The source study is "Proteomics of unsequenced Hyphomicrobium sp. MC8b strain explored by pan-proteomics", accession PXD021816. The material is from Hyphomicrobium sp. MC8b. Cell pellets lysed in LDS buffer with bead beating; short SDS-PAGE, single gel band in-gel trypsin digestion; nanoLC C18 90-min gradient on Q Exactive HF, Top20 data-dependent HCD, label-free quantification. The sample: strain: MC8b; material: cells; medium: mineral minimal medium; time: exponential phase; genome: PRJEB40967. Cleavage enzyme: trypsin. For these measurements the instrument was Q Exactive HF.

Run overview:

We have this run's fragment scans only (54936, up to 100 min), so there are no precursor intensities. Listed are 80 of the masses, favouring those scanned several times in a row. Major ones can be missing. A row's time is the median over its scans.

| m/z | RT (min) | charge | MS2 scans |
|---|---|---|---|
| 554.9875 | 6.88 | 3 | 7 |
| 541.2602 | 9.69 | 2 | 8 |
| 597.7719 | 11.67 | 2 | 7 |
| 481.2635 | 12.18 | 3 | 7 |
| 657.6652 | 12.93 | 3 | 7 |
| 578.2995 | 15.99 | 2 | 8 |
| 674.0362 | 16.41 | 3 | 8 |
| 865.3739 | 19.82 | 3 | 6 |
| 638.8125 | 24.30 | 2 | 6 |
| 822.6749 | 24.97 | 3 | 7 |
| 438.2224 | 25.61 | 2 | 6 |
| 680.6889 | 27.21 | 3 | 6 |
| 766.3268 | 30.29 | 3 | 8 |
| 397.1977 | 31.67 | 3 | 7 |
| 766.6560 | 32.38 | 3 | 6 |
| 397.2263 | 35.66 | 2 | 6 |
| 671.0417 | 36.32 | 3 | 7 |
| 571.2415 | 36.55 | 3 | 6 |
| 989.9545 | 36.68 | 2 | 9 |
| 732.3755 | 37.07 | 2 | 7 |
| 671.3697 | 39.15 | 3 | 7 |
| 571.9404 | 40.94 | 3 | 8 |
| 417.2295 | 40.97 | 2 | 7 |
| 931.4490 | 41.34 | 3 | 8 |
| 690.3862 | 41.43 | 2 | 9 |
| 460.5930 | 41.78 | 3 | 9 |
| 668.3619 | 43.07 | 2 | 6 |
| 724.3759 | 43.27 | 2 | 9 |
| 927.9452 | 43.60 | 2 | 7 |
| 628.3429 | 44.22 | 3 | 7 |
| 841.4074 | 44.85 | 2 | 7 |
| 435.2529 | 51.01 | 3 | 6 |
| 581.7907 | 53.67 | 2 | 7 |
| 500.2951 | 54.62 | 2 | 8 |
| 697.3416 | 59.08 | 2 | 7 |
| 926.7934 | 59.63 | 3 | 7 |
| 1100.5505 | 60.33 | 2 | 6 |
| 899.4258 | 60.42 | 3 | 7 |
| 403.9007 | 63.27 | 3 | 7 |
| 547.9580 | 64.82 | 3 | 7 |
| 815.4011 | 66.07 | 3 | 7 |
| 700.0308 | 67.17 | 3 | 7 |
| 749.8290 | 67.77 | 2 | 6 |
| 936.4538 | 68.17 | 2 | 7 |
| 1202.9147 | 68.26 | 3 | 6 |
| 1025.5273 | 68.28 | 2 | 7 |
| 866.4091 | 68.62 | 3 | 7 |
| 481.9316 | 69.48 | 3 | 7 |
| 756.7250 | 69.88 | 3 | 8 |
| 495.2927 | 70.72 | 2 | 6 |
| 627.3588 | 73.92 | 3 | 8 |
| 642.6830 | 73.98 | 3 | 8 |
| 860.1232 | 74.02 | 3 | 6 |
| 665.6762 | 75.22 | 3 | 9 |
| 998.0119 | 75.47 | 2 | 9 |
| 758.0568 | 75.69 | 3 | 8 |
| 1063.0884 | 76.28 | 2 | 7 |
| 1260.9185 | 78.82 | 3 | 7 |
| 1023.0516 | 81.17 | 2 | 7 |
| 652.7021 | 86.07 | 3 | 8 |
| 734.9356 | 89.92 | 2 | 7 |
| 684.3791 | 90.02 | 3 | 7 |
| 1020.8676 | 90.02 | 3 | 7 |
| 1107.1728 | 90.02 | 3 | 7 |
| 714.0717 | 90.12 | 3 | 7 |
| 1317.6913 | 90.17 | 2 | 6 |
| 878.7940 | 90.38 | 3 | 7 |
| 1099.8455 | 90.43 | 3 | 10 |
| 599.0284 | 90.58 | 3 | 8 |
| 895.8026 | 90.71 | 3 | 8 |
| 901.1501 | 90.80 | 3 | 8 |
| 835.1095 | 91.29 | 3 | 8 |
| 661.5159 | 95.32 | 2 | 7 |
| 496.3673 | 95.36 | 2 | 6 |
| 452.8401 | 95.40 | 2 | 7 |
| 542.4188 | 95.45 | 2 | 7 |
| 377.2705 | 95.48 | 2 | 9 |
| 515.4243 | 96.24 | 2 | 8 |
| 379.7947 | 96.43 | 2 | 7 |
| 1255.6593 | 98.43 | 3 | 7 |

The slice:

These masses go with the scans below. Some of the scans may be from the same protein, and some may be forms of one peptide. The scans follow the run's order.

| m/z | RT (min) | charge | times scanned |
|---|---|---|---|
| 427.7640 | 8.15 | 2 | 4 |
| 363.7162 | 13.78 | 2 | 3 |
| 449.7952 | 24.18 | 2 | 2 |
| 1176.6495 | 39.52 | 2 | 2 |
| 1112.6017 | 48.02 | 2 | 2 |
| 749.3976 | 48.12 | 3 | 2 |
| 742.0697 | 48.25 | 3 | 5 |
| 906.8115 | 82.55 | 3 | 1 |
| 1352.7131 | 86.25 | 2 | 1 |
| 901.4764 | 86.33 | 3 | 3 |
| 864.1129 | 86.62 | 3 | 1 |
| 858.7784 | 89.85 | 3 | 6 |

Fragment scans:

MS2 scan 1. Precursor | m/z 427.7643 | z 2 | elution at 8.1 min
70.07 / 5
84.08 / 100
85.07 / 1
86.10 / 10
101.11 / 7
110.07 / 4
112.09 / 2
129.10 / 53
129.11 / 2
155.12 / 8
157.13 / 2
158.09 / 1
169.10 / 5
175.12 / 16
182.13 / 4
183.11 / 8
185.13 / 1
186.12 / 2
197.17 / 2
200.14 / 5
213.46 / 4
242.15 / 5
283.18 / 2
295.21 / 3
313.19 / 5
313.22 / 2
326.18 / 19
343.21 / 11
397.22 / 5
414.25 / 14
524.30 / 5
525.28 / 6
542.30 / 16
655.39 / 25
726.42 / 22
Peak annotations: y1 +R (175.12); y3 +PA (343.21); y4 +A (414.25); y5 +Q (542.30); y6 +L (655.39); y7 +A (726.42); b2 +KA (200.14); b3 +L (313.22); y1-NH3 (158.09); y3-NH3 (326.18); y4-NH3 (397.22); y5-NH3 (525.28); b2-H2O (182.13); b2-NH3 (183.11); b3-H2O (295.21); a1 (101.11); int. AL-CO (157.13); int. AP (169.10); int. AL (185.13); int. LQ (242.15); int. ALQ (313.19); P immonium (70.07); K-NH3 immonium (84.08); L/I immonium (86.10); R-NH3 immonium (112.09); R immonium (129.11)
Sequence: KALQAPAR, very strong, 99%
From: Chaperonin GroEL (groEL, A0A1I7MYD5, Hyphomicrobium facile)

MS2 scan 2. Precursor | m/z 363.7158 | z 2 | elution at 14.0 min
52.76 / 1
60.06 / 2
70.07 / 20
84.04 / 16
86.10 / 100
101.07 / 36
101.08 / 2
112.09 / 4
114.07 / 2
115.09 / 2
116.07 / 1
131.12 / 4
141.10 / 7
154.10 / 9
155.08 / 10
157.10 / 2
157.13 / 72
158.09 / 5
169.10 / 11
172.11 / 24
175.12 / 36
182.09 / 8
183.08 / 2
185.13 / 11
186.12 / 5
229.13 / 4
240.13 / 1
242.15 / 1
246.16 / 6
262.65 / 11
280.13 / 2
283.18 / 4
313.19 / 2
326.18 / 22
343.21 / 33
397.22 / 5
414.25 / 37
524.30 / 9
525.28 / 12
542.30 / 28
Compared with scan 1, the neutral mass is about 128.10 Da lighter. Recurring here: scan 1's y1, y3, y4 and y5. Moved by the same mass: that scan's b3 to 185.13 (b2 here).
Peak annotations: y1 +R (175.12); y2 +A (246.16); y3 +P (343.21); y4 +A (414.25); y5 +Q (542.30); b2 +AL (185.13); b3 +Q (313.19); y1-NH3 (158.09); y2-NH3 (229.13); y3-NH3 (326.18); y4-NH3 (397.22); y5-NH3 (525.28); a2 (157.13); int. AP-CO (141.10); int. AP (169.10); int. APA (240.13); int. LQ (242.15); P immonium (70.07); Q-NH3 immonium (84.04); L/I immonium (86.10); Q immonium (101.07); R-NH3 immonium (112.09)
Sequence: ALQAPAR, very strong, 99%
From: Chaperonin GroEL (groEL, A0A1I7MYD5, Hyphomicrobium facile)

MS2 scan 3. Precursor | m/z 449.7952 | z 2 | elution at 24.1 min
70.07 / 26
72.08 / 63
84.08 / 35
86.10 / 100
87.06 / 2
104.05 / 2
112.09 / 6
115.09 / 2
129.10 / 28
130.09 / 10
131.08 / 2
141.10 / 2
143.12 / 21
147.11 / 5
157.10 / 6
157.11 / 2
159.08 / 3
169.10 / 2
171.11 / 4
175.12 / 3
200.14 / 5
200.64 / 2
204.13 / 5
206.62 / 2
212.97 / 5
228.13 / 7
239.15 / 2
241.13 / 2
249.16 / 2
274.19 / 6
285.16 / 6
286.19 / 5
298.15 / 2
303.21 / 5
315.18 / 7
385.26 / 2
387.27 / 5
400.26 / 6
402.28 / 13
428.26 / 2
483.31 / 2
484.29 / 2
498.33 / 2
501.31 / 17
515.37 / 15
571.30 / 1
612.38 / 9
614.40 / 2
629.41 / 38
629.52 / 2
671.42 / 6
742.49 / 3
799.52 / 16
Peak annotations: y1 +K (147.11); y2 +R (303.21); y3 +V (402.28); y4 +I (515.37); y5 +N (629.41); y6 +I (742.49); y7 +G (799.52); y7 2+ (400.26); b2 +VG (157.10); y1-NH3 (130.09); y2-NH3 (286.19); y3-NH3 (385.26); y5-NH3 (612.38); a2 (129.10); int. GI-CO (143.12); int. GI (171.11); int. IN-CO (200.14); int. IN (228.13); int. GIN (285.16); V immonium (72.08); K-NH3 immonium (84.08); L/I immonium (86.10); N immonium (87.06); R-NH3 immonium (112.09)
Sequence: VGINIVRK, very strong, 99%
From: Chaperonin GroEL (groEL, A0A1I7MYD5, Hyphomicrobium facile)

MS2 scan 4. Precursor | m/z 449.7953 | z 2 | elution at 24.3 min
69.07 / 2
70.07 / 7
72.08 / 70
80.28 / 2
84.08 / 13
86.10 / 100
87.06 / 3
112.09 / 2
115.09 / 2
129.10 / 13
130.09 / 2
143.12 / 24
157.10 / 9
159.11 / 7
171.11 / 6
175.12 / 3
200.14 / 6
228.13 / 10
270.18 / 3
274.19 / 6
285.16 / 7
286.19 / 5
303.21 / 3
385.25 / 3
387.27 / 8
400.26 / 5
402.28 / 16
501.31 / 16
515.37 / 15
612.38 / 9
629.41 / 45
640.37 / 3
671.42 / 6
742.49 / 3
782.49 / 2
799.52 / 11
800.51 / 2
Same precursor as scan 3 and at about the same time. The peaks in common include that scan's b2, y2, y3, y4, y5, y6, y7 and y7 2+.
Peak annotations: y2 +RK (303.21); y3 +V (402.28); y4 +I (515.37); y5 +N (629.41); y6 +I (742.49); y7 +G (799.52); y7 2+ (400.26); b2 +VG (157.10); b3 +I (270.18); y1-NH3 (130.09); y2-NH3 (286.19); y3-NH3 (385.25); y5-NH3 (612.38); y7-NH3 (782.49); a2 (129.10); int. GI-CO (143.12); int. GI (171.11); int. IN-CO (200.14); int. IN (228.13); int. GIN (285.16); V immonium (72.08); K-NH3 immonium (84.08); L/I immonium (86.10); N immonium (87.06); R-NH3 immonium (112.09)
Sequence: VGINIVRK, very strong, 99%
From: Chaperonin GroEL (groEL, A0A1I7MYD5, Hyphomicrobium facile)

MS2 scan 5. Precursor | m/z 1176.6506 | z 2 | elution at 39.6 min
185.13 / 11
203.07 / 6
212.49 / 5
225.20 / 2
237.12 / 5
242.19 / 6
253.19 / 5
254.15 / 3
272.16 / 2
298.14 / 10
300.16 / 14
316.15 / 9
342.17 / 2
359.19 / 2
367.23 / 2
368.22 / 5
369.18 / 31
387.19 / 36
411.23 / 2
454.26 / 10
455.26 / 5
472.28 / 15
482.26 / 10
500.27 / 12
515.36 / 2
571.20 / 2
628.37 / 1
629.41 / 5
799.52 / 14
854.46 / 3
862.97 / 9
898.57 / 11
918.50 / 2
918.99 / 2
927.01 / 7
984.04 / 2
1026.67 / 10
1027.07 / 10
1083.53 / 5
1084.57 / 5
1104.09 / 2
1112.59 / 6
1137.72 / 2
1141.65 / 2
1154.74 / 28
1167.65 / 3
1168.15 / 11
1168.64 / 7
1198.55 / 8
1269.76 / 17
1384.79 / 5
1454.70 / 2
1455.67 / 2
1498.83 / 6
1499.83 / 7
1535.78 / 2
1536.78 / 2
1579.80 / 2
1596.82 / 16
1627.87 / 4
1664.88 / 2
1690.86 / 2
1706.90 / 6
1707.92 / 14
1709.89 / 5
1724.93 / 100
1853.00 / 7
Against scan 4, this peptide measures about 1453.71 Da heavier. Recurring here: scan 4's y4, y5 and y7.
Peak annotations: y4 (515.36); y5 +N (629.41); y7 +GI (799.52); y8 +V (898.57); y9 +K (1026.67); y10 +Q (1154.74); y11 +D (1269.76); y12 +D (1384.79); y13 +N (1498.83); y14 +E (1627.87); y15 +P (1724.93); y15 2+ (862.97); y16 +K (1853.00); y16 2+ (927.01); y18 2+ +SL (1027.07); y19 2+ +D (1084.57); b2 +AL (185.13); b3 +D (300.16); b4 +S (387.19); b5 +L (500.27); b6 +K (628.37); b8 +PE (854.46); b10 +ND (1083.53); b11 +D (1198.55); b13 +QK (1454.70); y10-NH3 (1137.72); y15-H2O (1706.90); y15-NH3 (1707.92); y16-NH3 2+ (918.50); b4-H2O (369.18); b5-H2O (482.26); b14-H2O (1535.78); b14-NH3 (1536.78); a3 (272.16); a4 (359.19); a5 (472.28); prec-H2O 2+ (1167.65); prec-NH3 2+ (1168.15); int. DS (203.07); int. LK (242.19); int. LDS-H2O (298.14); int. LDS (316.15); int. PENDD (571.20); y13 iso1 (1499.83)
Sequence: ALDSLKPENDDQKVGINIVRK, very strong, 99%
From: Chaperonin GroEL (groEL, A0A1I7MYD5, Hyphomicrobium facile)

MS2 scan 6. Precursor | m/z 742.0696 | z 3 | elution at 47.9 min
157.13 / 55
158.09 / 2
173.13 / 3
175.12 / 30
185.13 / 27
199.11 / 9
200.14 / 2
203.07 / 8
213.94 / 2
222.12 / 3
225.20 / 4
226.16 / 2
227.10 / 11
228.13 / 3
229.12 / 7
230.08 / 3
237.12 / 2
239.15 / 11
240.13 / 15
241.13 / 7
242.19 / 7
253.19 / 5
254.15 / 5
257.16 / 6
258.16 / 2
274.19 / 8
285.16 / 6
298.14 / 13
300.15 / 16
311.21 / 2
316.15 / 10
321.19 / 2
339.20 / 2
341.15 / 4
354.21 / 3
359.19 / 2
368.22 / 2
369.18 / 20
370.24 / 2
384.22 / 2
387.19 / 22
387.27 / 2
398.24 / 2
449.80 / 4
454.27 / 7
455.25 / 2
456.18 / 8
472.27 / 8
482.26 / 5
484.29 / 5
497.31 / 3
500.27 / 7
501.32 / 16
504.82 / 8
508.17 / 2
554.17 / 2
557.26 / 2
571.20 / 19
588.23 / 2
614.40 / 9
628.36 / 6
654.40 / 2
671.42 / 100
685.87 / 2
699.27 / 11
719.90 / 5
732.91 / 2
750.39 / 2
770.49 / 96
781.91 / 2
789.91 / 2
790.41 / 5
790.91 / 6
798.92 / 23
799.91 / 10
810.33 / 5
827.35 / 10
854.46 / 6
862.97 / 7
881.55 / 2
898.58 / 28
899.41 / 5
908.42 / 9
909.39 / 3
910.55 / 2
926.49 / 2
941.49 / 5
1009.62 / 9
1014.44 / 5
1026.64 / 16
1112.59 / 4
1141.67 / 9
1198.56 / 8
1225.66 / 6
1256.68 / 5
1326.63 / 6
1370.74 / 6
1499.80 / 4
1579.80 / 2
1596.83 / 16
Relative to scan 5, this peptide measures about 128.10 Da lighter. The peaks in common include scan 5's b2, b3, b4, b5, b6, b8 and b11. Shifted by that mass: scan 5's y4 to 387.27 (y3 here), y5 to 501.32 (y4 here), y7 to 671.42 (y6 here), y8 to 770.49 (y7 here), y9 to 898.58 (y8 here).
Peak annotations: y1 +R (175.12); y2 +V (274.19); y3 +I (387.27); y4 +N (501.32); y5 +I (614.40); y6 +G (671.42); y7 +V (770.49); y8 +K (898.58); y8 2+ (449.80); y9 +Q (1026.64); y10 +D (1141.67); y11 +D (1256.68); y12 +N (1370.74); y12 2+ (685.87); y13 +E (1499.80); y13 2+ (750.39); y14 +P (1596.83); y14 2+ (798.92); y15 2+ +K (862.97); b2 +AL (185.13); b3 +D (300.15); b4 +S (387.19); b5 +L (500.27); b6 +K (628.36); b8 +PE (854.46); b11 +NDD (1198.56); b12 +Q (1326.63); y1-NH3 (158.09); y2-NH3 (257.16); y3-NH3 (370.24); y4-NH3 (484.29); y6-NH3 (654.40); y8-NH3 (881.55); y9-NH3 (1009.62); y14-NH3 (1579.80); y14-H2O 2+ (789.91); y14-NH3 2+ (790.41); b4-H2O (369.18); b5-H2O (482.26); a2 (157.13); a4 (359.19); a5 (472.27); int. PE-CO (199.11); int. IN-CO (200.14); int. DS (203.07); int. KP (226.16); int. PE (227.10); int. IN (228.13); int. LD (229.12); int. ND (230.08); int. LK (242.19); int. GIN (285.16); int. LDS-H2O (298.14); int. LDS (316.15); int. PEN (341.15); int. VGIN (384.22); int. GINI (398.24); int. PENDD (571.20); y14-NH3 2+ iso1 (790.91)
Sequence: ALDSLKPENDDQKVGINIVR, strong, 95%; else SLDALKPENDDQKVGINIVR, very weak, 5%
More than one sequence is compatible with the scan.
From: Chaperonin GroEL (groEL, A0A1I7MYD5, Hyphomicrobium facile)

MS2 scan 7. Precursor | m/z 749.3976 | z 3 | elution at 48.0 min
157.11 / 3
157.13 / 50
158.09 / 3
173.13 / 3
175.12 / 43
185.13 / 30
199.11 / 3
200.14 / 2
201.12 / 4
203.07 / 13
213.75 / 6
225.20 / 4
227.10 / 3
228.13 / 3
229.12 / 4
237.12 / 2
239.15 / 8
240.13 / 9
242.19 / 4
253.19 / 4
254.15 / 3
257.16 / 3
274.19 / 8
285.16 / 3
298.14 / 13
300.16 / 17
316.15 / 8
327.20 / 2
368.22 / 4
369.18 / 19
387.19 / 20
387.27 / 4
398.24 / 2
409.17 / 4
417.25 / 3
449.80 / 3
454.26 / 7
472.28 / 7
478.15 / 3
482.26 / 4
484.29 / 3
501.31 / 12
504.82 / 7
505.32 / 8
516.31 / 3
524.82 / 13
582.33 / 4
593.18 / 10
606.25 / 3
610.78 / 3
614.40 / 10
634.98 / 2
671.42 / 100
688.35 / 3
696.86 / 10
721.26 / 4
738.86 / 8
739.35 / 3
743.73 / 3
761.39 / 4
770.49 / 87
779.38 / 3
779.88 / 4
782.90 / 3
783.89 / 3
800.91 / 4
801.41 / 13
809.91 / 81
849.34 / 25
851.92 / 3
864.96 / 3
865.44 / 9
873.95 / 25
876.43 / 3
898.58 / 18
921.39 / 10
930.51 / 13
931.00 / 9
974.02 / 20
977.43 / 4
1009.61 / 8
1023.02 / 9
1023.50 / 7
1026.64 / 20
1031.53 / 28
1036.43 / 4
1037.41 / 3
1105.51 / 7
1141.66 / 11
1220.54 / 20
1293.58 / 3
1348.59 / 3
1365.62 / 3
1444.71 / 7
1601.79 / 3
Compared with scan 6, this peptide measures about 21.98 Da heavier. The peaks in common include that scan's y4, y5, y6, y7, y8, y8 2+, y9 and y10. Shifted by that mass, divided by the ion's charge: scan 6's b11 to 1220.54, b12 to 1348.59, y12 2+ to 696.86, y13 2+ to 761.39, y14 2+ to 809.91.
Peak annotations: y1 +R (175.12); y2 +V (274.19); y3 +I (387.27); y4 +N (501.31); y5 +I (614.40); y6 +G (671.42); y7 +V (770.49); y8 +K (898.58); y8 2+ (449.80); y9 +Q (1026.64); y10 +D (1141.66); y12 2+ +ND(+21.98) (696.86); y13 2+ +E (761.39); y14 2+ +P (809.91); y15 2+ +K (873.95); y16 2+ +L (930.51); y17 2+ +S (974.02); y18 2+ +D (1031.53); b2 +AL (185.13); b3 +D (300.16); b4 +S (387.19); b10 (1105.51); b11 +D (1220.54); b11 2+ (610.78); b12 +Q (1348.59); b13 2+ +K (738.86); y1-H2O (157.11); y1-NH3 (158.09); y2-NH3 (257.16); y4-NH3 (484.29); y9-NH3 (1009.61); y9-NH3 2+ (505.32); y12-NH3 2+ (688.35); y14-NH3 (1601.79); y14-H2O 2+ (800.91); y15-H2O 2+ (864.96); y15-NH3 2+ (865.44); y18-NH3 2+ (1023.02); b4-H2O (369.18); b5-H2O (482.26); b14-H2O 2+ (779.38); a2 (157.13); prec-NH3 3+ (743.73); int. SL-CO (173.13); int. PE-CO (199.11); int. IN-CO (200.14); int. SL (201.12); int. DS (203.07); int. PE (227.10); int. IN (228.13); int. LD (229.12); int. LK (242.19); int. GIN (285.16); int. LDS-H2O (298.14); int. LDS (316.15); int. NIV (327.20); int. GINI (398.24); int. PEND(+21.98) (478.15); int. PEND(+21.98)D (593.18); b14-H2O 2+ iso1 (779.88)
Sequence: ALDSLKPENDDQKVGINIVR with a sodium ion in place of a proton (+21.982 Da) (unlocalised), strong, 90%
From: Chaperonin GroEL (groEL, A0A1I7MYD5, Hyphomicrobium facile)

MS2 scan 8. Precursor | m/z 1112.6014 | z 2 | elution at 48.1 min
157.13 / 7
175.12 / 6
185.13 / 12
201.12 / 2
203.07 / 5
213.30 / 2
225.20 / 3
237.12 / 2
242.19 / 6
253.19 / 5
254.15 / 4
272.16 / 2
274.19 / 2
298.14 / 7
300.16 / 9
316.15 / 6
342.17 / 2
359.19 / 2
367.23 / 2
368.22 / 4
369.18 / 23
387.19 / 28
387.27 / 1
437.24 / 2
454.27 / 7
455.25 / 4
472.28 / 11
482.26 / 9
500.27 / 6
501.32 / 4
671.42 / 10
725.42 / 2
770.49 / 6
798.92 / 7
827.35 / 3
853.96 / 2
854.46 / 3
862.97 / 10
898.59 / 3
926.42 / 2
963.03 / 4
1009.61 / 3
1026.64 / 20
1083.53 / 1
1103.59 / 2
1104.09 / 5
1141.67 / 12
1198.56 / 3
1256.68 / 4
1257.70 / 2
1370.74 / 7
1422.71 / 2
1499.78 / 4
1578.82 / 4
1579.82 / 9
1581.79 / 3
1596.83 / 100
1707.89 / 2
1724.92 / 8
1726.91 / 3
Same neutral mass as scan 6, at another charge and at about the same time. The peaks in common include scan 6's y8, y9, y10, y12, y13, y14, y14 2+ and y15 2+.
Peak annotations: y1 +R (175.12); y2 +V (274.19); y3 +I (387.27); y6 +GIN (671.42); y7 +V (770.49); y8 +K (898.59); y9 +Q (1026.64); y10 +D (1141.67); y12 +ND (1370.74); y13 +E (1499.78); y14 +P (1596.83); y14 2+ (798.92); y15 +K (1724.92); y15 2+ (862.97); y17 2+ +SL (963.03); b2 +AL (185.13); b3 +D (300.16); b4 +S (387.19); b5 +L (500.27); b7 +KP (725.42); b8 +E (854.46); b10 +ND (1083.53); b11 +D (1198.56); y9-NH3 (1009.61); y14-H2O (1578.82); y14-NH3 (1579.82); y15-NH3 (1707.89); y15-H2O 2+ (853.96); b4-H2O (369.18); b5-H2O (482.26); a2 (157.13); a3 (272.16); a4 (359.19); a5 (472.28); prec-H2O 2+ (1103.59); prec-NH3 2+ (1104.09); int. SL (201.12); int. DS (203.07); int. LK (242.19); int. LDS-H2O (298.14); int. LDS (316.15)
Sequence: ALDSLKPENDDQKVGINIVR, moderate, 70%; else SLDALKPENDDQKVGINIVR, very weak, 30%
More than one sequence is compatible with the scan.
From: Chaperonin GroEL (groEL, A0A1I7MYD5, Hyphomicrobium facile), if the peptide is right

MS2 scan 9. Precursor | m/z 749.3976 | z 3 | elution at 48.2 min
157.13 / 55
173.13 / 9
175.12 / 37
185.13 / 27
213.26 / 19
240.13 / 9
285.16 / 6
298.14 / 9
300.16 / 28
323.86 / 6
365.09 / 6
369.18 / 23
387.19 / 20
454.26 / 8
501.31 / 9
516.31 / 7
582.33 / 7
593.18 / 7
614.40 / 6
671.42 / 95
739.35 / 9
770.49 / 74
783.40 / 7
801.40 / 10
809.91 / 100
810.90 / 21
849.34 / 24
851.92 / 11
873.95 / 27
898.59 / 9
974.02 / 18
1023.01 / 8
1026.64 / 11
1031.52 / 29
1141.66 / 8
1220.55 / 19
Same precursor as scan 7 and at about the same time. A modification may sit on another residue here, which would move the fragments between the two sites. Shared peaks include scan 7's y7, y8, y9, y10, y14 2+, y15 2+, y17 2+ and y18 2+.
Peak annotations: y1 +R (175.12); y4 +NIV (501.31); y5 +I (614.40); y6 +G (671.42); y7 +V (770.49); y8 +K (898.59); y9 +Q (1026.64); y10 +D (1141.66); y14 2+ (809.91); y15 2+ +K (873.95); y17 2+ +SL (974.02); y18 2+ +D (1031.52); b2 +AL (185.13); b3 +D (300.16); b4 +S (387.19); b11 (1220.55); y14-NH3 2+ (801.40); y18-NH3 2+ (1023.01); b4-H2O (369.18); a2 (157.13); int. GIN (285.16); int. PE(+21.98)NDD (593.18)
Sequence: ALDSLKPENDDQKVGINIVR, carrying a sodium ion in place of a proton (+21.982 Da) at an undetermined site, strong, 90%
From: Chaperonin GroEL (groEL, A0A1I7MYD5, Hyphomicrobium facile)

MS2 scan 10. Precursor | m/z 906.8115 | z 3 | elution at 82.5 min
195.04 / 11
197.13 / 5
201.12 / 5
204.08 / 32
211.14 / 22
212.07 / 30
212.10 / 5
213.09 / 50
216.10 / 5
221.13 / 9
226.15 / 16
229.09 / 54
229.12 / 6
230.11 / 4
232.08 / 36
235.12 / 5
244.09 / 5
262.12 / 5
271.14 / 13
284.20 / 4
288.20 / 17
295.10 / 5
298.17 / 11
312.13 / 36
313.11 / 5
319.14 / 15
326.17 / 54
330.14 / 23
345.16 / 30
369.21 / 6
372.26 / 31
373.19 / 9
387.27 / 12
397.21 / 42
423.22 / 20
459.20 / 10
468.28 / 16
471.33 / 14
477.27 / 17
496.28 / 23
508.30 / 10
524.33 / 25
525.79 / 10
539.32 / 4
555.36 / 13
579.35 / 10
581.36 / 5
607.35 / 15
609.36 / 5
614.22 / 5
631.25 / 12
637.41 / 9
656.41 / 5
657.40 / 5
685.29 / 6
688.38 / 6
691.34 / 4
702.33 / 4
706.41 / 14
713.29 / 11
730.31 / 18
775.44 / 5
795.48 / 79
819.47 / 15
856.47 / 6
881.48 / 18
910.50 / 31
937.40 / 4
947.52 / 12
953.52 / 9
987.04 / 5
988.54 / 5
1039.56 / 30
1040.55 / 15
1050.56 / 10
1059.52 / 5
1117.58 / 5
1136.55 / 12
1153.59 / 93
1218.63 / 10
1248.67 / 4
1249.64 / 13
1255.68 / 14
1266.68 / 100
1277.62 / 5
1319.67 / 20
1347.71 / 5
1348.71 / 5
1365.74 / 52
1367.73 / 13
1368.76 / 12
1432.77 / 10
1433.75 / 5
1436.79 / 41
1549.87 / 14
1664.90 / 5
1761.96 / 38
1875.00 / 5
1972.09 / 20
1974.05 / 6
Peak annotations: y3 +PKK (372.26); y4 +V (471.33); y6 +AD (657.40); y9 +AM(+15.99)I (988.54); y10 +E (1117.58); y11 +T (1218.63); y12 +T (1319.67); y13 +I (1432.77); b2 +C(+57.02)A (232.08); b3 +L (345.16); b7 (730.31); y12-CH4SO (1255.68); y13-CH4SO (1368.76); y19-NH3 (1972.09); b7-NH3 (713.29); b25-H2O 2+ (1277.62); a2 (204.08)
Sequence: C(+57.02)ALQDAASVSGLLITTEAM(+15.99)IADVPKK, strong, 90%
From: Chaperonin GroEL (groEL, A0A1I7MYD5, Hyphomicrobium facile)

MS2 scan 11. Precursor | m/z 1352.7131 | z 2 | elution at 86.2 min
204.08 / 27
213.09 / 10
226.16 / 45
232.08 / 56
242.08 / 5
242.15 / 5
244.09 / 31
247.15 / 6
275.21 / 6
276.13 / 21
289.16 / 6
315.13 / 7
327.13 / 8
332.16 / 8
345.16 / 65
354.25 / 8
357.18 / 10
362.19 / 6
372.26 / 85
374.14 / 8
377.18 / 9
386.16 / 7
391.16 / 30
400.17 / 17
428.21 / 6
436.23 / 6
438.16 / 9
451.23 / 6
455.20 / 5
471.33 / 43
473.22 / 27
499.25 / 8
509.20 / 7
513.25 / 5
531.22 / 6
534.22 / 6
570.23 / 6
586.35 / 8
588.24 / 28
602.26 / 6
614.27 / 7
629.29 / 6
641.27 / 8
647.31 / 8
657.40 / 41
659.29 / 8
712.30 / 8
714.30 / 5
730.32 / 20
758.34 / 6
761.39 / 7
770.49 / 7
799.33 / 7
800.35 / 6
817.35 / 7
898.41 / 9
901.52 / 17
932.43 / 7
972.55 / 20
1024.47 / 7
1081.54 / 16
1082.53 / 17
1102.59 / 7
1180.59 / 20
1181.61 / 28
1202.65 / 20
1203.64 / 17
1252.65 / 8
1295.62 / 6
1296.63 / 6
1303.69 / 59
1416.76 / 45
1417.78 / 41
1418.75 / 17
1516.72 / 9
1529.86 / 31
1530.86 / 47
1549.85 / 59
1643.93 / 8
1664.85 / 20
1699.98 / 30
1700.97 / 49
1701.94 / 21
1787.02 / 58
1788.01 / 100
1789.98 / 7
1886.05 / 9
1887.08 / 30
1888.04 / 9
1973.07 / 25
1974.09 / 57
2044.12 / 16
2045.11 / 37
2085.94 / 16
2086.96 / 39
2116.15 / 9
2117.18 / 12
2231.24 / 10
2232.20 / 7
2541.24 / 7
Peak annotations: y2 +KK (275.21); y3 +P (372.26); y4 +V (471.33); y5 +D (586.35); y6 +A (657.40); y7 +I (770.49); y8 +M (901.52); y9 +A (972.55); y11 +TE (1202.65); y12 +T (1303.69); y13 +I (1416.76); y14 +L (1529.86); y16 +GL (1699.98); y17 +S (1787.02); y18 +V (1886.05); y19 +S (1973.07); y20 +A (2044.12); b2 +C(+57.02)A (232.08); b3 +L (345.16); b4 +Q (473.22); b5 +D (588.24); b6 +A (659.29); b7 +A (730.32); b8 +S (817.35); y3-H2O (354.25); b4-H2O (455.20); b5-H2O (570.23); b6-H2O (641.27); b7-H2O (712.30); b8-H2O (799.33); b9-H2O (898.41); a2 (204.08); int. PK (226.16); int. LQ (242.15); int. QD (244.09); int. QDA (315.13); int. LQD (357.18); int. QDAA (386.16); int. ALQD (428.21); y14 iso1 (1530.86); y16 iso1 (1700.97); y17 iso1 (1788.01); y20 iso1 (2045.11)
Sequence: C(+57.02)ALQDAASVSGLLITTEAMIADVPKK at M+2, very strong, 99%
From: Chaperonin GroEL (groEL, A0A1I7MYD5, Hyphomicrobium facile)

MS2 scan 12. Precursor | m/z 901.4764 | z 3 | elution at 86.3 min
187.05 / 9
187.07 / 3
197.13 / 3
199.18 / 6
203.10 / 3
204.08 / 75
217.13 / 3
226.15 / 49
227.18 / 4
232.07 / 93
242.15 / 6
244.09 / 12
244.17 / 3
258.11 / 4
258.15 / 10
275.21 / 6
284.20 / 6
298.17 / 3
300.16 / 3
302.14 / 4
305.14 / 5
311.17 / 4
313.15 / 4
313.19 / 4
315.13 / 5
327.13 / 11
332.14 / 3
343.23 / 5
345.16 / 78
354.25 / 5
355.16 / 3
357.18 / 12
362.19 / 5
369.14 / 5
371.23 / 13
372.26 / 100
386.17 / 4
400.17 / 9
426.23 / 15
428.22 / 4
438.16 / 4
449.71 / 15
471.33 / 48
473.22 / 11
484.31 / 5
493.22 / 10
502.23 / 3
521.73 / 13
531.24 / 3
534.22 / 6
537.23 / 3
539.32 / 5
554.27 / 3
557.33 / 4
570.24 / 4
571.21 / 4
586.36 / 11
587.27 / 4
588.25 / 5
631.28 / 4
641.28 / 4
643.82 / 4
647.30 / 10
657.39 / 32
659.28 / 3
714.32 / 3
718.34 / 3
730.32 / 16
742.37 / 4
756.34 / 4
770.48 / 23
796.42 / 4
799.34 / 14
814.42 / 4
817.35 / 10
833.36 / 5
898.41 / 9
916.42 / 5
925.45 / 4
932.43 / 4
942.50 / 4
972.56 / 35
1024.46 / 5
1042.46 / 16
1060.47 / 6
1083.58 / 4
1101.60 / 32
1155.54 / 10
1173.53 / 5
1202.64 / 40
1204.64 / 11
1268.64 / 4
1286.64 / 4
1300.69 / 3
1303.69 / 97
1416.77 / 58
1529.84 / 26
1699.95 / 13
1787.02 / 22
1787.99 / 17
Compared with scan 10, this peptide measures about 16.01 Da lighter. Recurring here: scan 10's b2, b3, b7, y3, y4 and y6. Shifted by that mass: that scan's y9 to 972.56, y10 to 1101.60, y11 to 1202.64, y12 to 1303.69, y13 to 1416.77.
Peak annotations: y2 +KK (275.21); y3 +P (372.26); y4 +V (471.33); y5 +D (586.36); y6 +A (657.39); y7 +I (770.48); y9 +AM (972.56); y10 +E (1101.60); y11 +T (1202.64); y12 +T (1303.69); y13 +I (1416.77); y14 +L (1529.84); y16 +GL (1699.95); y17 +S (1787.02); b2 +C(+57.02)A (232.07); b3 +L (345.16); b4 +Q (473.22); b5 +D (588.25); b6 +A (659.28); b7 +A (730.32); b8 +S (817.35); b9 +V (916.42); b11 +SG (1060.47); b13 +LL (1286.64); y3-H2O (354.25); y10-H2O (1083.58); b5-H2O (570.24); b5-NH3 (571.21); b6-H2O (641.28); b8-H2O (799.34); b9-H2O (898.41); b11-H2O (1042.46); b12-H2O (1155.54); b13-H2O (1268.64); a2 (204.08); int. DA (187.07); int. VP (197.13); int. LL-CO (199.18); int. TT (203.10); int. PK (226.15); int. LL (227.18); int. LQ (242.15); int. QD (244.09); int. DAA (258.11); int. ASV (258.15); int. GLL (284.20); int. IAD (300.16); int. TEA (302.14); int. ALQ (313.19); int. QDA (315.13); int. LQD (357.18); int. SGLL (371.23); int. QDAA (386.17); int. ALQD (428.22)
Sequence: C(+57.02)ALQDAASVSGLLITTEAMIADVPKK, very strong, 99%
From: Chaperonin GroEL (groEL, A0A1I7MYD5, Hyphomicrobium facile)

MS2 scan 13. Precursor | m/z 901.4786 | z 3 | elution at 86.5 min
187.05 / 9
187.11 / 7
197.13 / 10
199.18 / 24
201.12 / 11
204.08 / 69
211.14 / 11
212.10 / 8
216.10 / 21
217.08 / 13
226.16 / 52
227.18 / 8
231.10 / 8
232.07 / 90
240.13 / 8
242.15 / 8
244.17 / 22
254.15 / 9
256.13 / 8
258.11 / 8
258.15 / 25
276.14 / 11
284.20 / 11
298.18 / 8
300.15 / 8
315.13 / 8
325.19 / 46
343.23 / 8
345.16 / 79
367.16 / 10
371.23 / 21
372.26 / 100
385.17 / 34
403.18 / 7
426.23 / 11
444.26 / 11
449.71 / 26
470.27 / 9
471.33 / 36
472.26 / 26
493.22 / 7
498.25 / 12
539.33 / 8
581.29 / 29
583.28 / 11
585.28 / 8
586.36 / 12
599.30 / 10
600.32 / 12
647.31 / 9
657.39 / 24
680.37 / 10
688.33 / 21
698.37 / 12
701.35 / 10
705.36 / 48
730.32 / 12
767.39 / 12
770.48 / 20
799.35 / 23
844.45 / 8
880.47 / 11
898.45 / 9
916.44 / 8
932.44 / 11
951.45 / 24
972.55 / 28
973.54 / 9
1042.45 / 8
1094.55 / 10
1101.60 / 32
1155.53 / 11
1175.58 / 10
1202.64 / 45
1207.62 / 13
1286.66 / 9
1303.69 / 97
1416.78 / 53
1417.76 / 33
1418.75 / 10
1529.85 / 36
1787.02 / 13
The same precursor as scan 12 and at about the same time. The peaks in common include scan 12's y7, y9, y10, y11, y12, y13, y14 and y17.
Peak annotations: y3 +PKK (372.26); y4 +V (471.33); y5 +D (586.36); y6 +A (657.39); y7 +I (770.48); y9 +AM (972.55); y10 +E (1101.60); y11 +T (1202.64); y12 +T (1303.69); y13 +I (1416.78); y14 +L (1529.85); y17 +SGL (1787.02); b2 +C(+57.02)A (232.07); b3 +L (345.16); b7 (730.32); b13 (1286.66); b8-H2O (799.35); b11-H2O (1042.45); b12-H2O (1155.53); a2 (204.08); int. SV (187.11); int. VP (197.13); int. LL-CO (199.18); int. PK (226.16); int. LL (227.18); int. TE (231.10); int. ASV-H2O (240.13); int. LQ (242.15); int. ASV (258.15); int. GLL (284.20); int. IAD (300.15); int. QDA (315.13); int. SGLL (371.23); int. TTEA (403.18)
Sequence: C(+57.02)ALQDAASVSGLLITTEAMIADVPKK, very strong, 98%
From: Chaperonin GroEL (groEL, A0A1I7MYD5, Hyphomicrobium facile)

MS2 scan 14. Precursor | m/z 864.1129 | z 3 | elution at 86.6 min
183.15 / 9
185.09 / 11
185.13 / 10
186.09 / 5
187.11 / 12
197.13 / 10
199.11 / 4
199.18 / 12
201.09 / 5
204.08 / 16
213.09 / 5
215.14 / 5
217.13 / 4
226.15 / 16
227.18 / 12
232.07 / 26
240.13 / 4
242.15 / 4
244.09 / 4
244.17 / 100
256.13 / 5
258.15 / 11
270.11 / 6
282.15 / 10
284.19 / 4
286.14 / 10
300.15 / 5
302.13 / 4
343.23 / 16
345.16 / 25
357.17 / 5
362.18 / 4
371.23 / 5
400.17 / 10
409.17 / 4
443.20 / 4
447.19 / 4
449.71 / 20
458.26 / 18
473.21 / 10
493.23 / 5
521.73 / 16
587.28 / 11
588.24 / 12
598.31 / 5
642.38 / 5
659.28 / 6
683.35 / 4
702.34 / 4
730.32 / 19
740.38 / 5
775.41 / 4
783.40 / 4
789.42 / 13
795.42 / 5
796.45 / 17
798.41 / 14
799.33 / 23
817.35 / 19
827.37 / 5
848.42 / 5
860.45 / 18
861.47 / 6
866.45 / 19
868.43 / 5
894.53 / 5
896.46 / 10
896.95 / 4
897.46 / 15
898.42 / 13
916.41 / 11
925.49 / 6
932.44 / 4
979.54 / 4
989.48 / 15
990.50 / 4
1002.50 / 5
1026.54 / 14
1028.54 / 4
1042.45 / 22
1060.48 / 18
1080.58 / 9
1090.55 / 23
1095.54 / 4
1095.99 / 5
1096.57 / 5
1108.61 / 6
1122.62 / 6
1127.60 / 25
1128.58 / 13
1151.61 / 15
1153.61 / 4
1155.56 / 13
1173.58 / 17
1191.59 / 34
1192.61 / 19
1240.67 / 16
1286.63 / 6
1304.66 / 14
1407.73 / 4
Relative to scan 10, the neutral mass is about 128.10 Da lighter. The peaks in common include that scan's b2, b3 and b7. Shifted by that mass: that scan's y3 to 244.17 (y2 here), y4 to 343.23 (y3 here), y9 to 860.45 (y8 here), y10 to 989.48 (y9 here), y11 to 1090.55 (y10 here).
Peak annotations: y2 +PK (244.17); y3 +V (343.23); y4 +D (458.26); y6 +IA (642.38); y7 +M(+15.99) (789.42); y8 +A (860.45); y9 +E (989.48); y10 +T (1090.55); y11 +T (1191.59); y12 +I (1304.66); b2 +C(+57.02)A (232.07); b3 +L (345.16); b4 +Q (473.21); b5 +D (588.24); b6 +A (659.28); b7 +A (730.32); b8 +S (817.35); b9 +V (916.41); b11 +SG (1060.48); b13 +LL (1286.63); y2-H2O (226.15); y8-CH4SO (796.45); y9-CH4SO (925.49); y12-CH4SO (1240.67); b8-H2O (799.33); b9-H2O (898.42); b11-H2O (1042.45); b12-H2O (1155.56); a2 (204.08); int. AL (185.13); int. SV (187.11); int. VP (197.13); int. LL-CO (199.18); int. EA (201.09); int. IT (215.14); int. LL (227.18); int. ASV-H2O (240.13); int. LQ (242.15); int. QD (244.09); int. ASV (258.15); int. GLL (284.19); int. ADV (286.14); int. IAD (300.15); int. TEA (302.13); int. LQD (357.17); int. SGLL (371.23); int. M(+15.99)IAD (447.19)
Sequence: C(+57.02)ALQDAASVSGLLITTEAM(+15.99)IADVPK, very strong, 99%
From: Chaperonin GroEL (groEL, A0A1I7MYD5, Hyphomicrobium facile)

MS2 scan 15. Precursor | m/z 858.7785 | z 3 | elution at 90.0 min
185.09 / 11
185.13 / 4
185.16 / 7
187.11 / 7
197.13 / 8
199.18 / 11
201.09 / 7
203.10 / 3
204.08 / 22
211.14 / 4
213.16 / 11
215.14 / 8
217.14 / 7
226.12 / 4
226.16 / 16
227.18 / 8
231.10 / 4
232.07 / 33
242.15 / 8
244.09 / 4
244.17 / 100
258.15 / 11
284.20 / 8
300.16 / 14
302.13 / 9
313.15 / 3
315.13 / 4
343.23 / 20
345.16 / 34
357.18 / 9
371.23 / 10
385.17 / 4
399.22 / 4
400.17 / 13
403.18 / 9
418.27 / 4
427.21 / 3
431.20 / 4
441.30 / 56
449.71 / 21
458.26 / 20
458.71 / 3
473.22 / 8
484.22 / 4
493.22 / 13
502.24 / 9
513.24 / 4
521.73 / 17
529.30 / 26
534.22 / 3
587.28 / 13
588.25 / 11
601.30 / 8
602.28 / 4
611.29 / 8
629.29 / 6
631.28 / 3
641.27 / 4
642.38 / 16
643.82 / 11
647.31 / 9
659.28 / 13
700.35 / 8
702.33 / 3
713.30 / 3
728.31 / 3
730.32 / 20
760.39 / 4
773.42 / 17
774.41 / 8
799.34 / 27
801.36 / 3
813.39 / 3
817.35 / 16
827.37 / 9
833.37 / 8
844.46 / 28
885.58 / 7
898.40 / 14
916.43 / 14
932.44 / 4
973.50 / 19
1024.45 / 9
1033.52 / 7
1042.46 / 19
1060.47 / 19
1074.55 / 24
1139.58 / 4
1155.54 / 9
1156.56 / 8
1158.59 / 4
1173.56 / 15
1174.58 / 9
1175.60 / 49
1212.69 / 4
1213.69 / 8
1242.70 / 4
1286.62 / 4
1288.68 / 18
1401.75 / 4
Compared with scan 14, this peptide measures about 16.00 Da lighter. Recurring here: that scan's b8, b9, b11, b13, y2, y3, y4 and y6. Shifted by that mass: scan 14's y7 to 773.42, y8 to 844.46, y9 to 973.50, y10 to 1074.55, y11 to 1175.60.
Peak annotations: y2 +PK (244.17); y3 +V (343.23); y4 +D (458.26); y5 +A (529.30); y6 +I (642.38); y7 +M (773.42); y8 +A (844.46); y9 +E (973.50); y10 +T (1074.55); y11 +T (1175.60); y12 +I (1288.68); y13 +L (1401.75); b2 +C(+57.02)A (232.07); b3 +L (345.16); b4 +Q (473.22); b5 +D (588.25); b6 +A (659.28); b7 +A (730.32); b8 +S (817.35); b9 +V (916.43); b11 +SG (1060.47); b12 +L (1173.56); b13 +L (1286.62); y2-H2O (226.16); b6-H2O (641.27); b7-NH3 (713.30); b8-H2O (799.34); b9-H2O (898.40); b11-H2O (1042.46); b12-H2O (1155.54); a2 (204.08); a6 (631.28); int. TT-H2O (185.09); int. AL (185.13); int. SV (187.11); int. VP (197.13); int. LL-CO (199.18); int. EA (201.09); int. TT (203.10); int. IT (215.14); int. LL (227.18); int. TE (231.10); int. LQ (242.15); int. QD (244.09); int. ASV (258.15); int. GLL (284.20); int. IAD (300.16); int. TEA (302.13); int. QDA (315.13); int. LQD (357.18); int. SGLL (371.23); int. TTEA (403.18); int. MIAD (431.20)
Sequence: C(+57.02)ALQDAASVSGLLITTEAMIADVPK, very strong, 99%
From: Chaperonin GroEL (groEL, A0A1I7MYD5, Hyphomicrobium facile)

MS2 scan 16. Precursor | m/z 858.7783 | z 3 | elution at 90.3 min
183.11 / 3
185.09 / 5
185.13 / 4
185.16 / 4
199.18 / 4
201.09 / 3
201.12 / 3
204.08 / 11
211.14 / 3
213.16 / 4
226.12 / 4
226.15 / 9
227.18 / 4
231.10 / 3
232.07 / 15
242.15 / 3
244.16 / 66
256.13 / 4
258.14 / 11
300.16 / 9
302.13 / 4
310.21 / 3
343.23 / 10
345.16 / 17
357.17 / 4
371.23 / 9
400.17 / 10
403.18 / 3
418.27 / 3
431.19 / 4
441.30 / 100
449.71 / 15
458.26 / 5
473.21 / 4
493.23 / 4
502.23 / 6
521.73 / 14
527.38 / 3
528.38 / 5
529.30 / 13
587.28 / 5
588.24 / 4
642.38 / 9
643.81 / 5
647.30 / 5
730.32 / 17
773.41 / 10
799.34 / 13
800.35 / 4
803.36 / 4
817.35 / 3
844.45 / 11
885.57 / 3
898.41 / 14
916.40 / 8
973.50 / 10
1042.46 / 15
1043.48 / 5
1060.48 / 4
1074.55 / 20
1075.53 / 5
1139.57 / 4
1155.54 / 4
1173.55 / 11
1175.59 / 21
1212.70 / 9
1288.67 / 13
The same precursor as scan 15 and at about the same time. Shared peaks include scan 15's y5, y6, y7, y8, y9, y10, y11 and y12.
Peak annotations: y2 +PK (244.16); y3 +V (343.23); y4 +D (458.26); y5 +A (529.30); y6 +I (642.38); y7 +M (773.41); y8 +A (844.45); y9 +E (973.50); y10 +T (1074.55); y11 +T (1175.59); y12 +I (1288.67); b2 +C(+57.02)A (232.07); b3 +L (345.16); b4 +Q (473.21); b5 +D (588.24); b7 +AA (730.32); b8 +S (817.35); b9 +V (916.40); b11 +SG (1060.48); b12 +L (1173.55); y2-H2O (226.15); b8-H2O (799.34); b9-H2O (898.41); b11-H2O (1042.46); b12-H2O (1155.54); a2 (204.08); int. AL (185.13); int. LL-CO (199.18); int. EA (201.09); int. LL (227.18); int. TE (231.10); int. LQ (242.15); int. ASV (258.14); int. IAD (300.16); int. TEA (302.13); int. LQD (357.17); int. SGLL (371.23); int. TTEA (403.18); int. MIAD (431.19)
Sequence: C(+57.02)ALQDAASVSGLLITTEAMIADVPK, very strong, 99%
From: Chaperonin GroEL (groEL, A0A1I7MYD5, Hyphomicrobium facile)

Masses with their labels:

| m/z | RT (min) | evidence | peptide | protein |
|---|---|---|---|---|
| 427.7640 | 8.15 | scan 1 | KALQAPAR | groEL |
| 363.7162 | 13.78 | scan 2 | ALQAPAR | groEL |
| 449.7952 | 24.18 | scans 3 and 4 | VGINIVRK | groEL |
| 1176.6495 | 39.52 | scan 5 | ALDSLKPENDDQKVGINIVRK | groEL |
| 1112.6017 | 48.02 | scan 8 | ALDSLKPENDDQKVGINIVR (uncertain) | groEL, if the peptide is right |
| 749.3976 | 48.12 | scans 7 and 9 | ALDSLKPENDDQKVGINIVR with a sodium ion in place of a proton (+21.982 Da) (unlocalised) | groEL |
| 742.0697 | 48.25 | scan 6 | ALDSLKPENDDQKVGINIVR | groEL |
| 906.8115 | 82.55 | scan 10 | C(+57.02)ALQDAASVSGLLITTEAM(+15.99)IADVPKK | groEL |
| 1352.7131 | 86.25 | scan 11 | C(+57.02)ALQDAASVSGLLITTEAMIADVPKK at M+2 | groEL |
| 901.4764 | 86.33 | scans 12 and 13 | C(+57.02)ALQDAASVSGLLITTEAMIADVPKK | groEL |
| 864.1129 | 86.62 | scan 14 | C(+57.02)ALQDAASVSGLLITTEAM(+15.99)IADVPK | groEL |
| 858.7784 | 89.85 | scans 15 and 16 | C(+57.02)ALQDAASVSGLLITTEAMIADVPK | groEL |

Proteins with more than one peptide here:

- Scans 1, 2, 3, 4, 5, 6, 7, 9, 10, 11, 12, 13, 14, 15 and 16: 7 peptides of Chaperonin GroEL (groEL, A0A1I7MYD5, Hyphomicrobium facile). These scans cover residues 424-451 and 502-527 of its 548 residues. Scan 8 may belong here too.